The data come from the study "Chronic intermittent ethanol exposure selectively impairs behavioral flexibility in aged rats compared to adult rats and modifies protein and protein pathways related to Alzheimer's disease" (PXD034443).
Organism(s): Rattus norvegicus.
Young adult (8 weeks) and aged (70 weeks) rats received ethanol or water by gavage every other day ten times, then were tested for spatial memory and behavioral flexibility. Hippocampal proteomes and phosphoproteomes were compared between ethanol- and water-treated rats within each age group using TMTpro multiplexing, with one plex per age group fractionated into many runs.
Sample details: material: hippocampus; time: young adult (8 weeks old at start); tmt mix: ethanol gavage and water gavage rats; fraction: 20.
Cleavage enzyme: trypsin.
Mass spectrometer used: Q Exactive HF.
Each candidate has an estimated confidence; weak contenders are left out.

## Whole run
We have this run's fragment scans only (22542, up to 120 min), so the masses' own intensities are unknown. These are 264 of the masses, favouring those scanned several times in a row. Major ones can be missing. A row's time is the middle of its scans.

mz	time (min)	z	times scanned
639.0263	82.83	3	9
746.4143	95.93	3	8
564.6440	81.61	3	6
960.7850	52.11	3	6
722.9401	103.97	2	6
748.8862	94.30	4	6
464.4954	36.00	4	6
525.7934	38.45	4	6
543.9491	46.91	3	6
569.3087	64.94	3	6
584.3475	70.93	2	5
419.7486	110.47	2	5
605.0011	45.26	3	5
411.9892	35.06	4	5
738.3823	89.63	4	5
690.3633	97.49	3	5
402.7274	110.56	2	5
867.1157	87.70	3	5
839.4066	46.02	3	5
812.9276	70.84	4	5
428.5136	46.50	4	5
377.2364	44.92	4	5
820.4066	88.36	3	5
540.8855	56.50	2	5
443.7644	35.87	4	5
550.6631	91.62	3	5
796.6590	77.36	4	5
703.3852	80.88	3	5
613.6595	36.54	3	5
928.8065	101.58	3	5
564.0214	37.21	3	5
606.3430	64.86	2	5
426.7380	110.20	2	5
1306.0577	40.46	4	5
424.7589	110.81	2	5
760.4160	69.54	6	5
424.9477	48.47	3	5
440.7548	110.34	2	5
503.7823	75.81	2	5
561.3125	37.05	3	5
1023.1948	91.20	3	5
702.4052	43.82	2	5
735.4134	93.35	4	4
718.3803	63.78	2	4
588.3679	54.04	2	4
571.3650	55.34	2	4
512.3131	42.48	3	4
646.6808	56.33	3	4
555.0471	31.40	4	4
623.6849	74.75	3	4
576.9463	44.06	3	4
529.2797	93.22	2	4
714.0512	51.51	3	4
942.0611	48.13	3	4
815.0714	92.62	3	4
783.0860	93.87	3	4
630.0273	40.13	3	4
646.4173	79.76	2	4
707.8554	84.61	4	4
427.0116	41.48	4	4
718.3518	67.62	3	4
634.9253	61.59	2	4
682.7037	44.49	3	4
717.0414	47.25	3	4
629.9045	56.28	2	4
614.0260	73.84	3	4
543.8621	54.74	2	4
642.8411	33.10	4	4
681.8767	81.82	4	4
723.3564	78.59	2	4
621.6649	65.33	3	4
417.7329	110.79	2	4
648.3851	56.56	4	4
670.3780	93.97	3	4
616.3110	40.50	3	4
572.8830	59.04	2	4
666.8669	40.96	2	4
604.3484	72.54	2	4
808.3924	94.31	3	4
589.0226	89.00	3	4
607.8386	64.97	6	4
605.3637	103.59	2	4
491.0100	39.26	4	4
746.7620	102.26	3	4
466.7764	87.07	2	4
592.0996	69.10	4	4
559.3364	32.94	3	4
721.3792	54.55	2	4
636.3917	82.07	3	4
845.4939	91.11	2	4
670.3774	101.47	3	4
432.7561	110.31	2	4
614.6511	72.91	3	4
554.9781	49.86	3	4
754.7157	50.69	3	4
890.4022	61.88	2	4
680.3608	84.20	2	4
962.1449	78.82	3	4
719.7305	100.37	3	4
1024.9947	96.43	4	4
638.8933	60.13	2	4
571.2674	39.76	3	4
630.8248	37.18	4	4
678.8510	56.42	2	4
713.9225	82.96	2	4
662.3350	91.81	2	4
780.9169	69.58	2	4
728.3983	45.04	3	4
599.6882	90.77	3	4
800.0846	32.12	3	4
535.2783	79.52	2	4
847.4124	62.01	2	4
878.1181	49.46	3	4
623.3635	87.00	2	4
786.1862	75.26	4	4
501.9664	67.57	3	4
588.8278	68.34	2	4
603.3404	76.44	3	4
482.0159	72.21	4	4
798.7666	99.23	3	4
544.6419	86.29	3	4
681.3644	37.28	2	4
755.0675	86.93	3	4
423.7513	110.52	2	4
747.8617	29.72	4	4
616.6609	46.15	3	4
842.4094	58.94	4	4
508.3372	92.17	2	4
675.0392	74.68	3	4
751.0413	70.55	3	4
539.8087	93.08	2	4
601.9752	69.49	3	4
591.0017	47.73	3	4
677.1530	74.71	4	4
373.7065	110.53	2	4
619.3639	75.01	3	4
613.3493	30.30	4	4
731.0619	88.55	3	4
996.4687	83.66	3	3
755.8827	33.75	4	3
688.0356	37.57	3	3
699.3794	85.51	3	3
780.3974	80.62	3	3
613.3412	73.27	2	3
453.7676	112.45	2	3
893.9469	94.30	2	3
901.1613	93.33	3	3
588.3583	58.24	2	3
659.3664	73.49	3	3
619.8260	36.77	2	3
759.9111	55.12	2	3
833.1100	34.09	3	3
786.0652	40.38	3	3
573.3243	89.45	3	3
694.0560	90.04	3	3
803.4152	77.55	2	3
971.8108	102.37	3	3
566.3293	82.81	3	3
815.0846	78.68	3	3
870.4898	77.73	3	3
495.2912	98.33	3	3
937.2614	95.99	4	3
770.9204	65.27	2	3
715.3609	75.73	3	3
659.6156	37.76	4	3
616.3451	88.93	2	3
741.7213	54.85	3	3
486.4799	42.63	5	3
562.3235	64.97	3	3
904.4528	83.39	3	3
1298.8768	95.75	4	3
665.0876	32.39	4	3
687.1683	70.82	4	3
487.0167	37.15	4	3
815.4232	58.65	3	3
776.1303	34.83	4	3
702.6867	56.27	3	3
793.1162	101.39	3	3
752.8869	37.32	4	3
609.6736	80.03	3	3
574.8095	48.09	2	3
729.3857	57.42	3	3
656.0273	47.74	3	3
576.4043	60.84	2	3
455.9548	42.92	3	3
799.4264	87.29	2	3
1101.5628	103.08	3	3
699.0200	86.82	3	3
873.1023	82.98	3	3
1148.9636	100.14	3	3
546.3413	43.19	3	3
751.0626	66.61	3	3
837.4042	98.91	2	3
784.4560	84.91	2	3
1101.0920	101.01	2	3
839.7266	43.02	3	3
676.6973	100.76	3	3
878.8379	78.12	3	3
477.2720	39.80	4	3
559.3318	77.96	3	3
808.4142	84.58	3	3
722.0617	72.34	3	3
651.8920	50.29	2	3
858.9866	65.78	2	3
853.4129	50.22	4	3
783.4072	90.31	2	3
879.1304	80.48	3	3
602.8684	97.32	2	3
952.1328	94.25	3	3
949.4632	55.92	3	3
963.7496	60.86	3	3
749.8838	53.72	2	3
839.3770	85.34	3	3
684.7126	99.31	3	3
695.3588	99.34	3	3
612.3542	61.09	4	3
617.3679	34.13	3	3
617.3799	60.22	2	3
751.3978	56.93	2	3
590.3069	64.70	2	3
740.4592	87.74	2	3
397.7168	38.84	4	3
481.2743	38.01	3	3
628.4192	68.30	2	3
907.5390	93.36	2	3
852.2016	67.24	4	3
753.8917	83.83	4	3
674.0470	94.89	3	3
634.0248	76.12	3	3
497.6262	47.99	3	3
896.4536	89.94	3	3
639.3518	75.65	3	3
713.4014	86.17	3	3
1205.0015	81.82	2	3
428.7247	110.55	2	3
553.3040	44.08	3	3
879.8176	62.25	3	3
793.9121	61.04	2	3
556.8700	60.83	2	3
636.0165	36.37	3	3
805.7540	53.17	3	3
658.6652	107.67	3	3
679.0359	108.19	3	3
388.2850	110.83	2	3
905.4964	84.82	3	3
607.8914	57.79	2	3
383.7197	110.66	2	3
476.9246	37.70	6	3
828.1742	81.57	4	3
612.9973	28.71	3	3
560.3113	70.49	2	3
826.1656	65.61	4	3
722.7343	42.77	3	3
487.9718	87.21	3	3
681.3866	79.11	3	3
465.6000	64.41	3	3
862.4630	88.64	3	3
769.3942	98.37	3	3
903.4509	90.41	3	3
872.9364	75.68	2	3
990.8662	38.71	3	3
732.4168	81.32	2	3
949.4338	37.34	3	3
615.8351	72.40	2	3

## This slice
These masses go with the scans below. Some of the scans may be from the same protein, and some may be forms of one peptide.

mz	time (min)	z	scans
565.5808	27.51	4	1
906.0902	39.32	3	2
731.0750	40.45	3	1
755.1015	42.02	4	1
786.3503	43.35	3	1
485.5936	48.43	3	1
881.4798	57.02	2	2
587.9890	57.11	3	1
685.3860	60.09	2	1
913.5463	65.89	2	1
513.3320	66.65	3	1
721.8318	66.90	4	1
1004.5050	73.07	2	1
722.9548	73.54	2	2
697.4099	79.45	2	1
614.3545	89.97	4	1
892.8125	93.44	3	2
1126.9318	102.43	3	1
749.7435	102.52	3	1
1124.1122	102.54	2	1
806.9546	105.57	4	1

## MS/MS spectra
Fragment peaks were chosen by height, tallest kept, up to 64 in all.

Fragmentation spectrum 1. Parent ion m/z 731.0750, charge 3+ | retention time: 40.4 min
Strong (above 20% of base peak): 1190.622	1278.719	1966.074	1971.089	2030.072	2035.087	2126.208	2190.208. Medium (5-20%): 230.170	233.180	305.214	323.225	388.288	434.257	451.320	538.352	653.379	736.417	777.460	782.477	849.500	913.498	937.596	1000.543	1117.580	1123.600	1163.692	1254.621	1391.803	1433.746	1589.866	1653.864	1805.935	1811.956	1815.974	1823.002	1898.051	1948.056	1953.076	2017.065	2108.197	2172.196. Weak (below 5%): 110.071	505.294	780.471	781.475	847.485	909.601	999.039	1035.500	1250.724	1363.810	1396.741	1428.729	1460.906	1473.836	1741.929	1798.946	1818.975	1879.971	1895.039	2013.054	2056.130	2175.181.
Sequence: [+304.2071]-EAK[+304.2071]PEDLM[+15.9949]DSK[+304.2071], moderate, 70% / [+304.2071]-EAK[+304.2071]PDELM[+15.9949]DSK[+304.2071], very low, 30%
Assigned peaks, taking the likeliest candidate:
305.214 cleaved tag
434.257 b(1)
451.320 y(1)
505.294 b(2)
538.352 y(2)
653.379 y(3)
736.417 y(4)-CH4SO
849.500 y(5)-CH4SO
909.601 a(3)
913.498 y(5)
937.596 b(3)
1163.692 b(5)
1190.622 y(8)-CH4SO
1250.724 a(6)
1254.621 y(8)
1278.719 b(6)
1363.810 a(7)
1391.803 b(7)
1589.866 b(9)-CH4SO
1653.864 b(9)

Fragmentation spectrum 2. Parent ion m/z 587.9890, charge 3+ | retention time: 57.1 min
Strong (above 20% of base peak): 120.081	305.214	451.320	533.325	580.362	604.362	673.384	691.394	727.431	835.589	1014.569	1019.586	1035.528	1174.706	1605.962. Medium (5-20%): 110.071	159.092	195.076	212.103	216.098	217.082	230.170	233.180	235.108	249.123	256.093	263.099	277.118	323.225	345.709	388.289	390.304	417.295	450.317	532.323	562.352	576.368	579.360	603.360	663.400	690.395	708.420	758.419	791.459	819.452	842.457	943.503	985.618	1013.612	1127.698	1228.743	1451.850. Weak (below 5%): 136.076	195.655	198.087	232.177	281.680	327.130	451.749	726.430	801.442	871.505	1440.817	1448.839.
Sequence: [+304.2071]-IDASQTDFEK[+304.2071], very high, 99%
Assigned peaks:
120.081 imm(F)
198.087 internal-SQ-H2O
216.098 internal-SQ
217.082 internal-TD
249.123 internal-FE-CO
277.118 internal-FE
281.680 y(2)-H2O++
305.214 cleaved tag
390.304 a(1)
451.320 y(1)
533.325 b(2)
562.352 y(2)-H2O
576.368 a(3)
580.362 y(2)
604.362 b(3)
663.400 a(4)
673.384 b(4)-H2O
691.394 b(4)
727.431 y(3)
791.459 a(5)
801.442 b(5)-H2O
819.452 b(5)
842.457 y(4)
943.503 y(5)
1035.528 b(7)

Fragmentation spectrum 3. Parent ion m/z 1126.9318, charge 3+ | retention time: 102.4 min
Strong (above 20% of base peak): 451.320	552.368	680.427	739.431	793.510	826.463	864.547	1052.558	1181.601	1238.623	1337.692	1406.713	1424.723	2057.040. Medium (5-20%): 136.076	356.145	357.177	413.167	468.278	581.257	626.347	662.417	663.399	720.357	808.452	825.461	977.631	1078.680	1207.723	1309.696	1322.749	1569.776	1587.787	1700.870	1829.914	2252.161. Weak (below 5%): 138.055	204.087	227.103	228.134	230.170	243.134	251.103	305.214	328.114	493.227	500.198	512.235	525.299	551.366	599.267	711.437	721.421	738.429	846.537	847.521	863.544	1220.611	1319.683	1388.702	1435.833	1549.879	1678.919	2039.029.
Sequence: [+304.2071]-YGTISPEEGVSYLENLDETIALQTK[+304.2071], very high, 99%
Assigned peaks:
136.076 imm(Y)
227.103 internal-PE
228.134 internal-NL
243.134 internal-LE
251.103 internal-SY
305.214 cleaved tag
356.145 internal-PEE
357.177 internal-LEN
413.167 internal-PEEG
451.320 y(1)
468.278 b(1)
493.227 internal-SYLE
512.235 internal-PEEGV
525.299 b(2)
552.368 y(2)
599.267 internal-PEEGVS
626.347 b(3)
662.417 y(3)-H2O
663.399 y(3)-NH3
680.427 y(3)
711.437 a(4)
721.421 b(4)-H2O
739.431 b(4)
793.510 y(4)
808.452 b(5)-H2O
826.463 b(5)
846.537 y(5)-H2O
847.521 y(5)-NH3
864.547 y(5)
977.631 y(6)
1052.558 b(7)
1078.680 y(7)
1181.601 b(8)
1207.723 y(8)
1220.611 b(9)-H2O
1238.623 b(9)
1309.696 a(10)
1319.683 b(10)-H2O
1322.749 y(9)
1337.692 b(10)
1406.713 b(11)-H2O
1424.723 b(11)
1435.833 y(10)
1549.879 y(11)
1569.776 b(12)-H2O
1587.787 b(12)
1678.919 y(12)
1700.870 b(13)
1829.914 b(14)
2039.029 b(16)-H2O
2057.040 b(16)

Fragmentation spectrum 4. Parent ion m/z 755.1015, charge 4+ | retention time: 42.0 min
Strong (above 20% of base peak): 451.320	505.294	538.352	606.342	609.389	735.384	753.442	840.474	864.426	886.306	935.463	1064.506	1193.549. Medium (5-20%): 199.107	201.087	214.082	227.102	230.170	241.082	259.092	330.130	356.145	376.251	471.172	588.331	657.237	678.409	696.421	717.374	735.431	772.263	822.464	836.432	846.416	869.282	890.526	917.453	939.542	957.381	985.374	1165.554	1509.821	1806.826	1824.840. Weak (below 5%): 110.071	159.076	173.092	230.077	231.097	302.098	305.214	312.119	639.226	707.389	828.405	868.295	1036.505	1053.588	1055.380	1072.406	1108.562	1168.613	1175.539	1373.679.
Sequence: [+304.2071]-AETEEAEEPEEDGEDNVSGSASK[+304.2071], very high, 99%
Assigned peaks:
159.076 internal-SA
173.092 internal-EA-CO
199.107 internal-EP-CO
201.087 internal-EA
227.102 internal-EP
230.077 internal-DN
231.097 internal-ET
241.082 internal-EE-H2O
259.092 internal-EE
302.098 internal-EDG
305.214 cleaved tag
312.119 internal-EEA-H2O
330.130 internal-EEA
356.145 internal-EEP
376.251 b(1)
451.320 y(1)
471.172 internal-PEED
505.294 b(2)
538.352 y(2)
588.331 b(3)-H2O
606.342 b(3)
609.389 y(3)
657.237 internal-PEEDGE
678.409 y(4)-H2O
696.421 y(4)
707.389 a(4)
717.374 b(4)-H2O
735.384 b(4)
735.431 y(5)-H2O
753.442 y(5)
822.464 y(6)-H2O
836.432 a(5)
840.474 y(6)
846.416 b(5)-H2O
864.426 b(5)
917.453 b(6)-H2O
935.463 b(6)
939.542 y(7)
1036.505 a(7)
1053.588 y(8)
1064.506 b(7)
1165.554 a(8)
1168.613 y(9)
1175.539 b(8)-H2O
1193.549 b(8)
1806.826 y(15)-H2O
1824.840 y(15)

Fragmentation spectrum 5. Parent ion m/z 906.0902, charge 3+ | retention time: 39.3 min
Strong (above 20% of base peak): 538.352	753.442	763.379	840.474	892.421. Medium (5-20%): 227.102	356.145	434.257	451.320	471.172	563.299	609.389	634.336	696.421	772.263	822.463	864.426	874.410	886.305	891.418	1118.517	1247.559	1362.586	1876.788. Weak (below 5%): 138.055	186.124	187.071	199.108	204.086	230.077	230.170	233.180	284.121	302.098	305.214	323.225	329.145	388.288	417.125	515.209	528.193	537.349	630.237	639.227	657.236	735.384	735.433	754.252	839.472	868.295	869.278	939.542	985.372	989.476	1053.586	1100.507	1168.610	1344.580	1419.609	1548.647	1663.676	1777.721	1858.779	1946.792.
Against scan 4, this peptide measures about 301.13 Da lighter. The peaks in common include that scan's y(2), y(3), y(4), y(5), y(6), y(7), y(8) and y(9). Shifted by that mass: scan 4's b(4) to 434.257 (b(1) here), b(5) to 563.299 (b(2) here), b(6) to 634.336 (b(3) here), b(7) to 763.379 (b(4) here), b(8) to 892.421 (b(5) here).
Sequence: [+304.2071]-EEAEEPEEDGEDNVSGSASK[+304.2071], very high, 99%
Assigned peaks:
187.071 internal-GE
199.108 internal-EP-CO
227.102 internal-EP
230.077 internal-DN
302.098 internal-EDG
305.214 cleaved tag
329.145 internal-DNV
356.145 internal-EEP
417.125 internal-DGED
434.257 b(1)
451.320 y(1)
471.172 internal-PEED
528.193 internal-PEEDG
538.352 y(2)
563.299 b(2)
609.389 y(3)
634.336 b(3)
657.236 internal-PEEDGE
696.421 y(4)
735.384 a(4)
735.433 y(5)-H2O
753.442 y(5)
763.379 b(4)
822.463 y(6)-H2O
840.474 y(6)
864.426 a(5)
874.410 b(5)-H2O
892.421 b(5)
939.542 y(7)
989.476 b(6)
1053.586 y(8)
1100.507 b(7)-H2O
1118.517 b(7)
1168.610 y(9)
1247.559 b(8)
1344.580 b(9)-H2O
1362.586 b(9)
1419.609 b(10)
1548.647 b(11)
1663.676 b(12)
1777.721 b(13)
1858.779 b(14)-H2O
1876.788 b(14)
1946.792 b(15)-NH3

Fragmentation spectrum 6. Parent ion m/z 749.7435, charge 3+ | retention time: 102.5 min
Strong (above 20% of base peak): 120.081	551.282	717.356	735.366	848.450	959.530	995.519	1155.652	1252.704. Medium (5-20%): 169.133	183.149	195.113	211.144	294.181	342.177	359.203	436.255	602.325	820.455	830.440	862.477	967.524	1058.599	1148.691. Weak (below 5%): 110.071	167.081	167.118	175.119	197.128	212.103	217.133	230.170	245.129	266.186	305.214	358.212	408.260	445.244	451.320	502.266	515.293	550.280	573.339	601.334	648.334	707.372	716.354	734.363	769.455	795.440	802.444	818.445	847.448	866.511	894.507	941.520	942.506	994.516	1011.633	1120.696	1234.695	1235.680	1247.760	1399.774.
Sequence: [+304.2071]-MDPSLFPPVPLFSGVPSR, very high, 99%
Assigned peaks:
120.081 imm(F)
167.118 internal-PP-CO
169.133 internal-PV-CO
175.119 y(1)
183.149 internal-PL-CO
195.113 internal-PP
197.128 internal-PV
211.144 internal-PL
217.133 internal-FP-CO
245.129 internal-FP
294.181 internal-PPV
305.214 cleaved tag
342.177 y(3)-NH3
358.212 internal-LFP
359.203 y(3)
408.260 a(1)
436.255 b(1)
445.244 internal-PSLF
502.266 internal-PLFSG
515.293 y(5)
551.282 b(2)
601.334 internal-PLFSGV
602.325 y(6)
648.334 b(3)
707.372 a(4)
717.356 b(4)-H2O
735.366 b(4)
820.455 a(5)
830.440 b(5)-H2O
848.450 b(5)
862.477 y(8)
941.520 y(9)-H2O
942.506 y(9)-NH3
959.530 y(9)
967.524 a(6)
995.519 b(6)
1058.599 y(10)
1155.652 y(11)
1234.695 y(12)-H2O
1235.680 y(12)-NH3
1252.704 y(12)
1399.774 y(13)

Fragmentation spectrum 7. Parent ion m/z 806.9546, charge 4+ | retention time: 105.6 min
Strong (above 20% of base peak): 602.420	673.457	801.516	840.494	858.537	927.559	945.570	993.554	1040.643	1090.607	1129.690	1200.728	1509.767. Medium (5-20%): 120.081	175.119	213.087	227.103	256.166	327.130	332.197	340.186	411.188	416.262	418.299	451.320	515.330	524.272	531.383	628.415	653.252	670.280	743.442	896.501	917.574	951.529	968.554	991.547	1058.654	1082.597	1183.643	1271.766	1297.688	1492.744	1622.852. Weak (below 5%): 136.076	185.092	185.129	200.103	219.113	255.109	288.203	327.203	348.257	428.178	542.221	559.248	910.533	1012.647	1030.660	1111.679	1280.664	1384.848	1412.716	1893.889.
Sequence: [+304.2071]-LLAAQGSIAAALAFLPDNTNQPDIVQLR, very high, 99%
Assigned peaks:
120.081 imm(F)
175.119 y(1)
185.092 internal-PD-CO
185.129 internal-LA
200.103 internal-AQ
213.087 internal-PD
219.113 internal-AF
256.166 internal-LAA
288.203 y(2)
327.130 internal-PDN
327.203 internal-IAAA
332.197 internal-LAF
416.262 y(3)
418.299 b(1)
428.178 internal-PDNT
515.330 y(4)
531.383 b(2)
542.221 internal-PDNTN
602.420 b(3)
628.415 y(5)
670.280 internal-PDNTNQ
673.457 b(4)
743.442 y(6)
801.516 b(5)
840.494 y(7)
858.537 b(6)
917.574 a(7)
927.559 b(7)-H2O
945.570 b(7)
951.529 y(8)-NH3
968.554 y(8)
1030.660 a(8)
1040.643 b(8)-H2O
1058.654 b(8)
1082.597 y(9)
1111.679 b(9)-H2O
1129.690 b(9)
1183.643 y(10)
1200.728 b(10)
1271.766 b(11)
1280.664 y(11)-NH3
1297.688 y(11)
1384.848 b(12)
1412.716 y(12)
1492.744 y(13)-NH3
1509.767 y(13)
1622.852 y(14)

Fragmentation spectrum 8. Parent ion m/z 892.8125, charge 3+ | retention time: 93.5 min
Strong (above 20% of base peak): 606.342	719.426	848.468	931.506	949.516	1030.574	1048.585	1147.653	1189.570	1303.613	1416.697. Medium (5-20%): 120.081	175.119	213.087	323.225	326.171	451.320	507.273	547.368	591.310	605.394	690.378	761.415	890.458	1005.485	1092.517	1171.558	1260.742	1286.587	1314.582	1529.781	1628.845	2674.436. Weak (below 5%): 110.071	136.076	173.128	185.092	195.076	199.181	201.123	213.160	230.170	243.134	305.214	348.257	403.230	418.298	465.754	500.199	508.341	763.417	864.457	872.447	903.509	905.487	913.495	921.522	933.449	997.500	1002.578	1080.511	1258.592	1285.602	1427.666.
Sequence: [+304.2071]-SDVLETVVLINPSDEAVSTEVR, very high, 99%
Assigned peaks:
173.128 internal-TV-CO
175.119 y(1)
185.092 internal-PS
201.123 internal-TV
213.160 internal-VL
243.134 internal-LE
305.214 cleaved tag
403.230 y(3)
500.199 internal-PSDEA
507.273 b(2)
591.310 y(5)
606.342 b(3)
690.378 y(6)
719.426 b(4)
761.415 y(7)
848.468 b(5)
864.457 y(16)++
872.447 y(8)-H2O
890.458 y(8)
921.522 a(6)
931.506 b(6)-H2O
949.516 b(6)
1005.485 y(9)
1030.574 b(7)-H2O
1048.585 b(7)
1092.517 y(10)
1147.653 b(8)
1171.558 y(11)-H2O
1189.570 y(11)
1260.742 b(9)
1285.602 y(12)-H2O
1286.587 y(12)-NH3
1303.613 y(12)
1416.697 y(13)
1529.781 y(14)
1628.845 y(15)

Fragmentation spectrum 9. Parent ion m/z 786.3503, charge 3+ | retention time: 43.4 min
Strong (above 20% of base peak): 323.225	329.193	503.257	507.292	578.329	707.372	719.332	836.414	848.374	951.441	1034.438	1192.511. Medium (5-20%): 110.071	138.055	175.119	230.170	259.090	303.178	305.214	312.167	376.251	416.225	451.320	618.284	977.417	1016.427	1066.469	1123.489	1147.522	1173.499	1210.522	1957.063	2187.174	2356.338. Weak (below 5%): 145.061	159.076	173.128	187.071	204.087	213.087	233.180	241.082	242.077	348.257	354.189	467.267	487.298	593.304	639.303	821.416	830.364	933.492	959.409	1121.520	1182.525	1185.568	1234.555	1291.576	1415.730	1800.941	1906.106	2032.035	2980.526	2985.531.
Sequence: [+304.2071]-AMAEEDN[+0.9840]GSIGEETDSSPGR, very high, 99%
Assigned peaks:
145.061 internal-GS
159.076 internal-GE-CO
175.119 y(1)
187.071 internal-GE
241.082 internal-EE-H2O
259.090 internal-EE
305.214 cleaved tag
312.167 y(3)-NH3
329.193 y(3)
348.257 a(1)
376.251 b(1)
416.225 y(4)
503.257 y(5)
507.292 b(2)
578.329 b(3)
618.284 y(6)
707.372 b(4)
719.332 y(7)
830.364 y(8)-H2O
836.414 b(5)
848.374 y(8)
951.441 b(6)
959.409 y(9)-H2O
977.417 y(9)
1016.427 y(10)-H2O
1034.438 y(10)
1066.469 b(7)
1123.489 b(8)
1147.522 y(11)
1182.525 a(9)
1192.511 b(9)-H2O
1210.522 b(9)
1234.555 y(12)
1291.576 y(13)

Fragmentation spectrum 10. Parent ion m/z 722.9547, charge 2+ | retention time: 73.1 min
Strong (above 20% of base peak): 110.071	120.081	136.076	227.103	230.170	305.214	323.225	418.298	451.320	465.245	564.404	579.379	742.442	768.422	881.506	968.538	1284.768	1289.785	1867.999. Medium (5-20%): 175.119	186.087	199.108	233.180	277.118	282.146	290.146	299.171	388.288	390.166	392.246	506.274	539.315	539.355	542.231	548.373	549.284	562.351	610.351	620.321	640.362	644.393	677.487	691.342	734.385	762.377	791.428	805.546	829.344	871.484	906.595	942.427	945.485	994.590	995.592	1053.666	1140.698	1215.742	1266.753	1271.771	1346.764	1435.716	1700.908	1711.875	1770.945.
Sequence: [+304.2071]-SFTQLLK[+304.2071], very high, 99%
Assigned peaks:
120.081 imm(F)
305.214 cleaved tag
392.246 b(1)
451.320 y(1)
539.315 b(2)
564.404 y(2)
640.362 b(3)
677.487 y(3)
768.422 b(4)
805.546 y(4)
881.506 b(5)
906.595 y(5)
994.590 b(6)
1053.666 y(6)

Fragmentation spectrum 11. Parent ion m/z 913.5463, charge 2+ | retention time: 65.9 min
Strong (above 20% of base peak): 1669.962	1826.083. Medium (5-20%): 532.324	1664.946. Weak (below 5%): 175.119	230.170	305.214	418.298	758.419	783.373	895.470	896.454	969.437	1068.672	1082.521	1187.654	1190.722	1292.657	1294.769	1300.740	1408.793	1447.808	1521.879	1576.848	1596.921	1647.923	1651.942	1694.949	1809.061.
Sequence: [+304.2071]-LSMK[+304.2071]PEPLFR, high, 90%
Assigned peaks:
175.119 y(1)
305.214 cleaved tag
418.298 b(1)
532.324 y(4)
758.419 y(6)
1068.672 b(4)
1190.722 y(7)
1294.769 b(6)
1408.793 y(9)
1826.083 prec

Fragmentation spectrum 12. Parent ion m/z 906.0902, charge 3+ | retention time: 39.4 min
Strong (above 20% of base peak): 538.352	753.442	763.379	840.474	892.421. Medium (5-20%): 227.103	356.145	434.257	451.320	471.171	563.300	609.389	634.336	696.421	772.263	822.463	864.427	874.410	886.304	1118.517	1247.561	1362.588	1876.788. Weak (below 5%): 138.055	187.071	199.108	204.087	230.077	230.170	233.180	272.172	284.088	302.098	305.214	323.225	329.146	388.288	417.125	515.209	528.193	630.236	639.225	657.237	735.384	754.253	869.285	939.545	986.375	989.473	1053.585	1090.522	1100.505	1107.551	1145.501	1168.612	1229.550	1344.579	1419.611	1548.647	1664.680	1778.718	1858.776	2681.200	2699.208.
Same precursor as scan 5 and at about the same time. Recurring here: that scan's y(2), y(3), y(4), y(5), y(6), y(7), y(8) and y(9).
Sequence: [+304.2071]-EEAEEPEEDGEDNVSGSASK[+304.2071], very high, 99%
Assigned peaks:
187.071 internal-GE
199.108 internal-EP-CO
227.103 internal-EP
230.077 internal-DN
284.088 internal-EDG-H2O
302.098 internal-EDG
305.214 cleaved tag
329.146 internal-DNV
356.145 internal-EEP
417.125 internal-DGED
434.257 b(1)
451.320 y(1)
471.171 internal-PEED
528.193 internal-PEEDG
538.352 y(2)
563.300 b(2)
609.389 y(3)
634.336 b(3)
657.237 internal-PEEDGE
696.421 y(4)
735.384 a(4)
753.442 y(5)
763.379 b(4)
822.463 y(6)-H2O
840.474 y(6)
864.427 a(5)
874.410 b(5)-H2O
892.421 b(5)
939.545 y(7)
989.473 b(6)
1053.585 y(8)
1090.522 a(7)
1100.505 b(7)-H2O
1118.517 b(7)
1168.612 y(9)
1229.550 b(8)-H2O
1247.561 b(8)
1344.579 b(9)-H2O
1362.588 b(9)
1419.611 b(10)
1548.647 b(11)
1858.776 b(14)-H2O
1876.788 b(14)

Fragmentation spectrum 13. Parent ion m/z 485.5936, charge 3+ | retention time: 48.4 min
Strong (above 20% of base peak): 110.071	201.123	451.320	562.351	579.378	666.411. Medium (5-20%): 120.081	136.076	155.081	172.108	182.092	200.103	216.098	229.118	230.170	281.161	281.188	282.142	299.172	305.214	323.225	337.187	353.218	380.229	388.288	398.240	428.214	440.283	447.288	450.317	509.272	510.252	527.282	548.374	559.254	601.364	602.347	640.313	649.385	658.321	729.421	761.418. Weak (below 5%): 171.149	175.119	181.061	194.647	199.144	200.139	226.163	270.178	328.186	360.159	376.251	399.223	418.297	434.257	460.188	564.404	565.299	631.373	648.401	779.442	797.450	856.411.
Sequence: QAVVEMMSQK[+304.2071], very high, 99%
Assigned peaks:
171.149 internal-VV-CO
172.108 a(2)
182.092 b(2)-H2O
199.144 internal-VV
200.103 b(2)
201.123 internal-VE-CO
216.098 internal-SQ
226.163 y(1)++
229.118 internal-VE
281.161 b(3)-H2O
282.142 b(3)-NH3
299.172 b(3)
305.214 cleaved tag
328.186 internal-VVE
360.159 internal-VEM
380.229 b(4)-H2O
398.240 b(4)
399.223 internal-AVVE
451.320 y(1)
509.272 b(5)-H2O
510.252 b(5)-NH3
527.282 b(5)
562.351 y(2)-NH3
579.378 y(2)
640.313 b(6)-H2O
648.401 y(3)-H2O
649.385 y(3)-NH3
658.321 b(6)
666.411 y(3)
779.442 y(4)-H2O
797.450 y(4)

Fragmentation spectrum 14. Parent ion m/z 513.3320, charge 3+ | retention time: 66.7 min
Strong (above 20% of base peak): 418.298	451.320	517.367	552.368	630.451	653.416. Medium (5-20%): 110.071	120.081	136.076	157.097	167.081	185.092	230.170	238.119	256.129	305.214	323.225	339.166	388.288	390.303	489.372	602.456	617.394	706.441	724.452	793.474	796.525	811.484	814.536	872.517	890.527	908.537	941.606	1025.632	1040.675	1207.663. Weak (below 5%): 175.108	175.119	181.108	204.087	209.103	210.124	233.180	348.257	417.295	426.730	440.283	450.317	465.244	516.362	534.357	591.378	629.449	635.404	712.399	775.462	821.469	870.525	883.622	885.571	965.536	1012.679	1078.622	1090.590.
Sequence: [+304.2071]-LVIPSATTK[+304.2071], very high, 99%
Assigned peaks:
157.097 internal-PS-CO
167.081 internal-PS-H2O
185.092 internal-PS
238.119 internal-PSA-H2O
256.129 internal-PSA
305.214 cleaved tag
390.303 a(1)
418.298 b(1)
451.320 y(1)
489.372 a(2)
517.367 b(2)
534.357 y(2)-H2O
552.368 y(2)
602.456 a(3)
630.451 b(3)
635.404 y(3)-H2O
653.416 y(3)
706.441 y(4)-H2O
724.452 y(4)
793.474 y(5)-H2O
796.525 b(5)-H2O
811.484 y(5)
814.536 b(5)
885.571 b(6)
890.527 y(6)-H2O
908.537 y(6)

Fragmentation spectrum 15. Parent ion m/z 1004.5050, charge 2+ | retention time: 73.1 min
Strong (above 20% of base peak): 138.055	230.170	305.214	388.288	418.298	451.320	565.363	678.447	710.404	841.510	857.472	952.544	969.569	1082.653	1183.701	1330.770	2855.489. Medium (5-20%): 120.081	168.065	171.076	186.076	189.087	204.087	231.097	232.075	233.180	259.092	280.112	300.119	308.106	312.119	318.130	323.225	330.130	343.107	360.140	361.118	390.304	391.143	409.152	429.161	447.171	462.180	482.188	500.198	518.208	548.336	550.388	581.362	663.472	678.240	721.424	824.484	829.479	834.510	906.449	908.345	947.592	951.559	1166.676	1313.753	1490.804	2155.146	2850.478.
Sequence: STEEAC[+57.0215]FTLQYLNK[+304.2071], very high, 99%
Assigned peaks:
120.081 imm(F)
171.076 b(2)-H2O
189.087 b(2)
231.097 internal-TE
232.075 internal-AC[+57.0215]
259.092 internal-EE
280.112 internal-C[+57.0215]F-CO
300.119 b(3)-H2O
305.214 cleaved tag
308.106 internal-C[+57.0215]F
312.119 internal-EEA-H2O
318.130 b(3)
330.130 internal-EEA
343.107 internal-EAC[+57.0215]-H2O
360.140 internal-TEE
361.118 internal-EAC[+57.0215]
391.143 internal-C[+57.0215]FT-H2O
409.152 internal-C[+57.0215]FT
429.161 b(4)-H2O
447.171 b(4)
451.320 y(1)
500.198 b(5)-H2O
518.208 b(5)
548.336 y(2)-NH3
565.363 y(2)
678.240 b(6)
678.447 y(3)
824.484 y(4)-NH3
841.510 y(4)
908.345 b(8)-H2O
952.544 y(5)-NH3
969.569 y(5)
1082.653 y(6)
1166.676 y(7)-NH3
1183.701 y(7)
1313.753 y(8)-NH3
1330.770 y(8)
1490.804 y(9)

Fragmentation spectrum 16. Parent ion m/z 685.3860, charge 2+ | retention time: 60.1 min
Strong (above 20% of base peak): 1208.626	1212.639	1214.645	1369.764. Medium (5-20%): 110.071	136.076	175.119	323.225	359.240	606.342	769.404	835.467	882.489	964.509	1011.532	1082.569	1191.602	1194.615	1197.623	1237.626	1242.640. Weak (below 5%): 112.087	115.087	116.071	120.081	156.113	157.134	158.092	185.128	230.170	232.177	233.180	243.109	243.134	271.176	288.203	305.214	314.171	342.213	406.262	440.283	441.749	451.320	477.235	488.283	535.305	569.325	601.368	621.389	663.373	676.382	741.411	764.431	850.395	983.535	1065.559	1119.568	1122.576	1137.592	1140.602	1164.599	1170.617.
Sequence: [+304.2071]-TEAYLEAIR, very high, 99%
Assigned peaks:
112.087 imm(R-NH3)
136.076 imm(Y)
158.092 y(1)-NH3
175.119 y(1)
271.176 y(2)-NH3
288.203 y(2)
305.214 cleaved tag
314.171 internal-LEA
342.213 y(3)-NH3
359.240 y(3)
406.262 b(1)
477.235 internal-EAYL
488.283 y(4)
535.305 b(2)
601.368 y(5)
606.342 b(3)
676.382 prec-H2O++
741.411 a(4)
764.431 y(6)
769.404 b(4)
835.467 y(7)
882.489 b(5)
964.509 y(8)
983.535 a(6)
1011.532 b(6)
1082.569 b(7)
1369.764 prec

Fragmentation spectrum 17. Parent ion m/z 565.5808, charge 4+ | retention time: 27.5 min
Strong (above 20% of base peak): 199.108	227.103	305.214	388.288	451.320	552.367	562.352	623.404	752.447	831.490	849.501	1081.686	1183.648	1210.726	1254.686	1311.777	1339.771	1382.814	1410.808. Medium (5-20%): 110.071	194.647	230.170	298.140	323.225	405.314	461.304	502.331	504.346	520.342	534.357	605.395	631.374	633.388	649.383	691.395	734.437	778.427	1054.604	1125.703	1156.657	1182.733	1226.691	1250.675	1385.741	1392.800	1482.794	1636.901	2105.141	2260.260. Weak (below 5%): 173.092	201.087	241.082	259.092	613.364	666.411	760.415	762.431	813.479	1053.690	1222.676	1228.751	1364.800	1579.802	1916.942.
Sequence: K[+304.2071]ESK[+304.2071]EEAPEATK[+304.2071], high, 95%
Assigned peaks:
173.092 internal-AT
199.108 internal-PE-CO
201.087 internal-EA
227.103 internal-PE
241.082 internal-EE-H2O
259.092 internal-EE
298.140 internal-EAP
305.214 cleaved tag
405.314 a(1)
451.320 y(1)
502.331 internal-SK[+304.2071]-H2O
520.342 internal-SK[+304.2071]
534.357 a(2)
552.367 y(2)
562.352 b(2)
605.395 y(3)-H2O
623.404 y(3)
631.374 b(3)-H2O
649.383 b(3)
691.395 internal-K[+304.2071]EE
734.437 y(4)-H2O
752.447 y(4)
762.431 internal-K[+304.2071]EEA
778.427 internal-ESK[+304.2071]E
831.490 y(5)-H2O
849.501 y(5)
1053.690 a(4)
1081.686 b(4)
1182.733 a(5)
1210.726 b(5)
1311.777 a(6)
1339.771 b(6)
1382.814 a(7)
1392.800 b(7)-H2O
1410.808 b(7)
1636.901 b(9)

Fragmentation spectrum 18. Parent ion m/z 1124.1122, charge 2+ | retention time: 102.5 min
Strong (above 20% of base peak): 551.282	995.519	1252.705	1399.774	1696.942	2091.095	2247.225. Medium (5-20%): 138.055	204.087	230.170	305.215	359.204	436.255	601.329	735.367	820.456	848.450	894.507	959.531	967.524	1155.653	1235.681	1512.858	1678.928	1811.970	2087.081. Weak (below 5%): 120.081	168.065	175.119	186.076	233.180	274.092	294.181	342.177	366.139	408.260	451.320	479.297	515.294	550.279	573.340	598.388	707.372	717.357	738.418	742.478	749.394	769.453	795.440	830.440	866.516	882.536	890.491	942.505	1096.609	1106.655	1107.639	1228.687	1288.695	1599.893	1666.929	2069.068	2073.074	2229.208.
Same neutral mass as scan 6, in a different charge state and at about the same time. The peaks in common include that scan's b(6), y(1), y(3), y(5), y(9), y(11), y(12) and y(13).
Sequence: [+304.2071]-MDPSLFPPVPLFSGVPSR, very high, 99%
Assigned peaks:
120.081 imm(F)
175.119 y(1)
294.181 internal-PPV
305.215 cleaved tag
342.177 y(3)-NH3
359.204 y(3)
408.260 a(1)
436.255 b(1)
515.294 y(5)
551.282 b(2)
707.372 a(4)
717.357 b(4)-H2O
735.367 b(4)
749.394 y(7)
820.456 a(5)
830.440 b(5)-H2O
848.450 b(5)
942.505 y(9)-NH3
959.531 y(9)
967.524 a(6)
995.519 b(6)
1155.653 y(11)
1235.681 y(12)-NH3
1252.705 y(12)
1288.695 b(9)
1399.774 y(13)
1512.858 y(14)
1599.893 y(15)
1678.928 y(16)-H2O
1696.942 y(16)
1811.970 y(17)
2247.225 prec

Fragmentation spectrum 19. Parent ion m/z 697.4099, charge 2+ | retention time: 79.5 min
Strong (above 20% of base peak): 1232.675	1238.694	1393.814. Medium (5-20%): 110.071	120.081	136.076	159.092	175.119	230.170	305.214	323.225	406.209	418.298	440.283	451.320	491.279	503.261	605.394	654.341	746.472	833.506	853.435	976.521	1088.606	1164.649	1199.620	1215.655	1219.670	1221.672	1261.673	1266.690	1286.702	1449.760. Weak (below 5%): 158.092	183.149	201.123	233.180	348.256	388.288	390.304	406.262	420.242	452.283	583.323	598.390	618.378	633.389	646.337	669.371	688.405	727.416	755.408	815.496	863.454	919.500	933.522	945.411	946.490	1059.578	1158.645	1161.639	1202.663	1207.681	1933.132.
Sequence: [+304.2071]-LGSALSWSIR, high, 90%
Assigned peaks:
158.092 y(1)-NH3
159.092 imm(W)
175.119 y(1)
305.214 cleaved tag
390.304 a(1)
418.298 b(1)
605.394 a(4)
633.389 b(4)
688.405 prec-H2O++
746.472 b(5)
815.496 b(6)-H2O
833.506 b(6)
919.500 y(8)
976.521 y(9)
1088.606 b(8)-H2O
1393.814 prec

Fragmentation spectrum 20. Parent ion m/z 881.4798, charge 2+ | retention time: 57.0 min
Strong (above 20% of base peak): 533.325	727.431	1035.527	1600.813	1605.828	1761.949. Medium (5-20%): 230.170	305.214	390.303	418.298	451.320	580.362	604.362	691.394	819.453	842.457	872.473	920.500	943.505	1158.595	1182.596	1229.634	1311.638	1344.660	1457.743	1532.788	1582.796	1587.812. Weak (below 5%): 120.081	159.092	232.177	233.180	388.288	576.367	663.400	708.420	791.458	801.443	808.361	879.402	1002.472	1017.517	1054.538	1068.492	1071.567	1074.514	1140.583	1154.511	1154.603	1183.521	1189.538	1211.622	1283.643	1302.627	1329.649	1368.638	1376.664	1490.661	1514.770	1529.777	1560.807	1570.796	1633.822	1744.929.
Same neutral mass as scan 2, at another charge and at about the same time. The peaks in common include scan 2's b(4), b(5), b(7), y(1), y(2), y(3), y(4) and y(5).
Sequence: [+304.2071]-IDASQTDFEK[+304.2071], very high, 99%
Assigned peaks:
120.081 imm(F)
305.214 cleaved tag
390.303 a(1)
418.298 b(1)
451.320 y(1)
533.325 b(2)
576.367 a(3)
580.362 y(2)
604.362 b(3)
663.400 a(4)
691.394 b(4)
727.431 y(3)
791.458 a(5)
801.443 b(5)-H2O
819.453 b(5)
842.457 y(4)
872.473 prec-H2O++
920.500 b(6)
943.505 y(5)
1017.517 b(7)-H2O
1035.527 b(7)
1054.538 y(6)-NH3
1071.567 y(6)
1140.583 y(7)-H2O
1154.603 a(8)
1158.595 y(7)
1182.596 b(8)
1211.622 y(8)-H2O
1229.634 y(8)
1283.643 a(9)
1311.638 b(9)
1344.660 y(9)
1761.949 prec

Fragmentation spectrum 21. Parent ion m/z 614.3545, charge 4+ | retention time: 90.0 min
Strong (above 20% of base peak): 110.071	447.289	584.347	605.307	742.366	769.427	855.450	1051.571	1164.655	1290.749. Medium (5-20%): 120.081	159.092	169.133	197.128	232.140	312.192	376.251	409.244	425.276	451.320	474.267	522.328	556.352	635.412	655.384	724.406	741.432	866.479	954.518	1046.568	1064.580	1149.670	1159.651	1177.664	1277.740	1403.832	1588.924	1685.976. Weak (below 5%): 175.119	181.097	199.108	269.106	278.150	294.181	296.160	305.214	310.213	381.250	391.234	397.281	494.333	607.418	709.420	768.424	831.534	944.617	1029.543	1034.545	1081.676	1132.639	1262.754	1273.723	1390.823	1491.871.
Sequence: [+304.2071]-AAHANPPTLLLPVIHMLEGR, very high, 99%
Assigned peaks:
110.071 imm(H)
169.133 internal-PV-CO
175.119 y(1)
181.097 y(3)++
197.128 internal-PV
199.108 internal-PT
232.140 y(2)
269.106 internal-HM
278.150 internal-PPT-H2O
294.181 internal-PTL-H2O
296.160 internal-PPT
305.214 cleaved tag
310.213 internal-LPV
312.192 internal-PTL
376.251 b(1)
409.244 internal-PPTL
425.276 internal-PTLL
447.289 b(2)
474.267 y(4)
522.328 internal-PPTLL
556.352 a(3)
584.347 b(3)
605.307 y(5)
635.412 internal-PPTLLL
655.384 b(4)
741.432 a(5)
742.366 y(6)
769.427 b(5)
855.450 y(7)
866.479 b(6)
954.518 y(8)
1034.545 y(9)-NH3
1046.568 b(8)-H2O
1051.571 y(9)
1064.580 b(8)
1149.670 a(9)
1159.651 b(9)-H2O
1164.655 y(10)
1177.664 b(9)
1262.754 a(10)
1273.723 b(10)-NH3
1277.740 y(11)
1290.749 b(10)
1390.823 y(12)
1403.832 b(11)
1491.871 y(13)
1588.924 y(14)
1685.976 y(15)

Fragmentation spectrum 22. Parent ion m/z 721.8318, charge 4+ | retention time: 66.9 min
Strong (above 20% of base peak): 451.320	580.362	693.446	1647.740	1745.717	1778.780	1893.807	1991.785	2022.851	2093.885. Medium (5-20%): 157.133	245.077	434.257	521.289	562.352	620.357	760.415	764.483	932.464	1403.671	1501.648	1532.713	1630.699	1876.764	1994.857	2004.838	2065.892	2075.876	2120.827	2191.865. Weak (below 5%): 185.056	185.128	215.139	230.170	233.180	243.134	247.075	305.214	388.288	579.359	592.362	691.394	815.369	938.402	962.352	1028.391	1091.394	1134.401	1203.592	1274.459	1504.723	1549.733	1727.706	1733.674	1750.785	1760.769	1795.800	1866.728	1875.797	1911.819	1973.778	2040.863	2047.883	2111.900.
Sequence: [+304.2071]-ESVAS[+79.9663]GDDRAEEDMDEALEK[+304.2071], high, 95%
Assigned peaks:
157.133 internal-AL-CO
185.128 internal-AL
215.139 internal-LE-CO
243.134 internal-LE
245.077 internal-ED
247.075 internal-DM
305.214 cleaved tag
434.257 b(1)
451.320 y(1)
521.289 b(2)
562.352 y(2)-H2O
580.362 y(2)
592.362 a(3)
620.357 b(3)
691.394 b(4)
693.446 y(3)
760.415 b(5)-H3PO4
764.483 y(4)
932.464 b(7)-H3PO4
1203.592 b(9)-H3PO4
1403.671 b(11)-H3PO4
1501.648 b(11)
1532.713 b(12)-H3PO4
1630.699 b(12)
1647.740 b(13)-H3PO4
1727.706 b(13)-H2O
1745.717 b(13)
1778.780 b(14)-H3PO4
1876.764 b(14)
1893.807 b(15)-H3PO4
1973.778 b(15)-H2O
1991.785 b(15)
2022.851 b(16)-H3PO4
2093.885 b(17)-H3PO4
2120.827 b(16)
2191.865 b(17)

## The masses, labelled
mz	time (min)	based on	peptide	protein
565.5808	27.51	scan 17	K[+304.2071]ESK[+304.2071]EEAPEATK[+304.2071]	Map1b
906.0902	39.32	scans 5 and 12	[+304.2071]-EEAEEPEEDGEDNVSGSASK[+304.2071]	Map1b
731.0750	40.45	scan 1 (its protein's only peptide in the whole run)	[+304.2071]-EAK[+304.2071]PEDLM[+15.9949]DSK[+304.2071] (uncertain)	Vapb, if the peptide is right (rests on one peptide)
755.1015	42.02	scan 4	[+304.2071]-AETEEAEEPEEDGEDNVSGSASK[+304.2071]	Map1b
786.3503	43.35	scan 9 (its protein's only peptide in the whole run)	[+304.2071]-AMAEEDN[+0.9840]GSIGEETDSSPGR	Stim1 (rests on one peptide)
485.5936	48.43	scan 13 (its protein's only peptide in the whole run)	QAVVEMMSQK[+304.2071]	Pfdn5 (rests on one peptide)
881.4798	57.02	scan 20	[+304.2071]-IDASQTDFEK[+304.2071]	Sec31a
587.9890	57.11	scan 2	[+304.2071]-IDASQTDFEK[+304.2071]	Sec31a
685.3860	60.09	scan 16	[+304.2071]-TEAYLEAIR	Scg3
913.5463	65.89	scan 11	[+304.2071]-LSMK[+304.2071]PEPLFR	Map1b
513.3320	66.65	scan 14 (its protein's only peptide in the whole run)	[+304.2071]-LVIPSATTK[+304.2071]	Cabin1 (rests on one peptide)
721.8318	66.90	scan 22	[+304.2071]-ESVAS[+79.9663]GDDRAEEDMDEALEK[+304.2071]	Map1b
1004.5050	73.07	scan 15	STEEAC[+57.0215]FTLQYLNK[+304.2071]	Map1b
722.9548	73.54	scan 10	[+304.2071]-SFTQLLK[+304.2071]	Cd81
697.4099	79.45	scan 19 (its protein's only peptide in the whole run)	[+304.2071]-LGSALSWSIR	Nup85 (rests on one peptide)
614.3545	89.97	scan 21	[+304.2071]-AAHANPPTLLLPVIHMLEGR	Mogs
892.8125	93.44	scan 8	[+304.2071]-SDVLETVVLINPSDEAVSTEVR	Map1b
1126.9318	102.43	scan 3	[+304.2071]-YGTISPEEGVSYLENLDETIALQTK[+304.2071]	Scg3
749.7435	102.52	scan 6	[+304.2071]-MDPSLFPPVPLFSGVPSR	Mogs
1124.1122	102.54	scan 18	[+304.2071]-MDPSLFPPVPLFSGVPSR	Mogs
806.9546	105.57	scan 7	[+304.2071]-LLAAQGSIAAALAFLPDNTNQPDIVQLR	Sec31a

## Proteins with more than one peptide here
- Scans 2, 7 and 20: 2 peptides of Protein transport protein Sec31A (Sec31a, Q9Z2Q1). These scans cover residues 461-470 and 756-783 of its 1249 residues.
- Scans 3 and 16: 2 peptides of Secretogranin-3 (Scg3, P47868). These scans cover residues 319-343 and 408-416 of its 471 residues.
- Scans 4, 5, 8, 11, 12, 15, 17 and 22: 7 peptides of Microtubule-associated protein 1B (Map1b, P15205). These scans cover residues 104-125, 377-400, 559-570, 939-961 and 984-1003 of its 2461 residues.
- Scans 6, 18 and 21: 2 peptides of Mannosyl-oligosaccharide glucosidase (Mogs, O88941). These scans cover residues 421-438 and 504-523 of its 834 residues.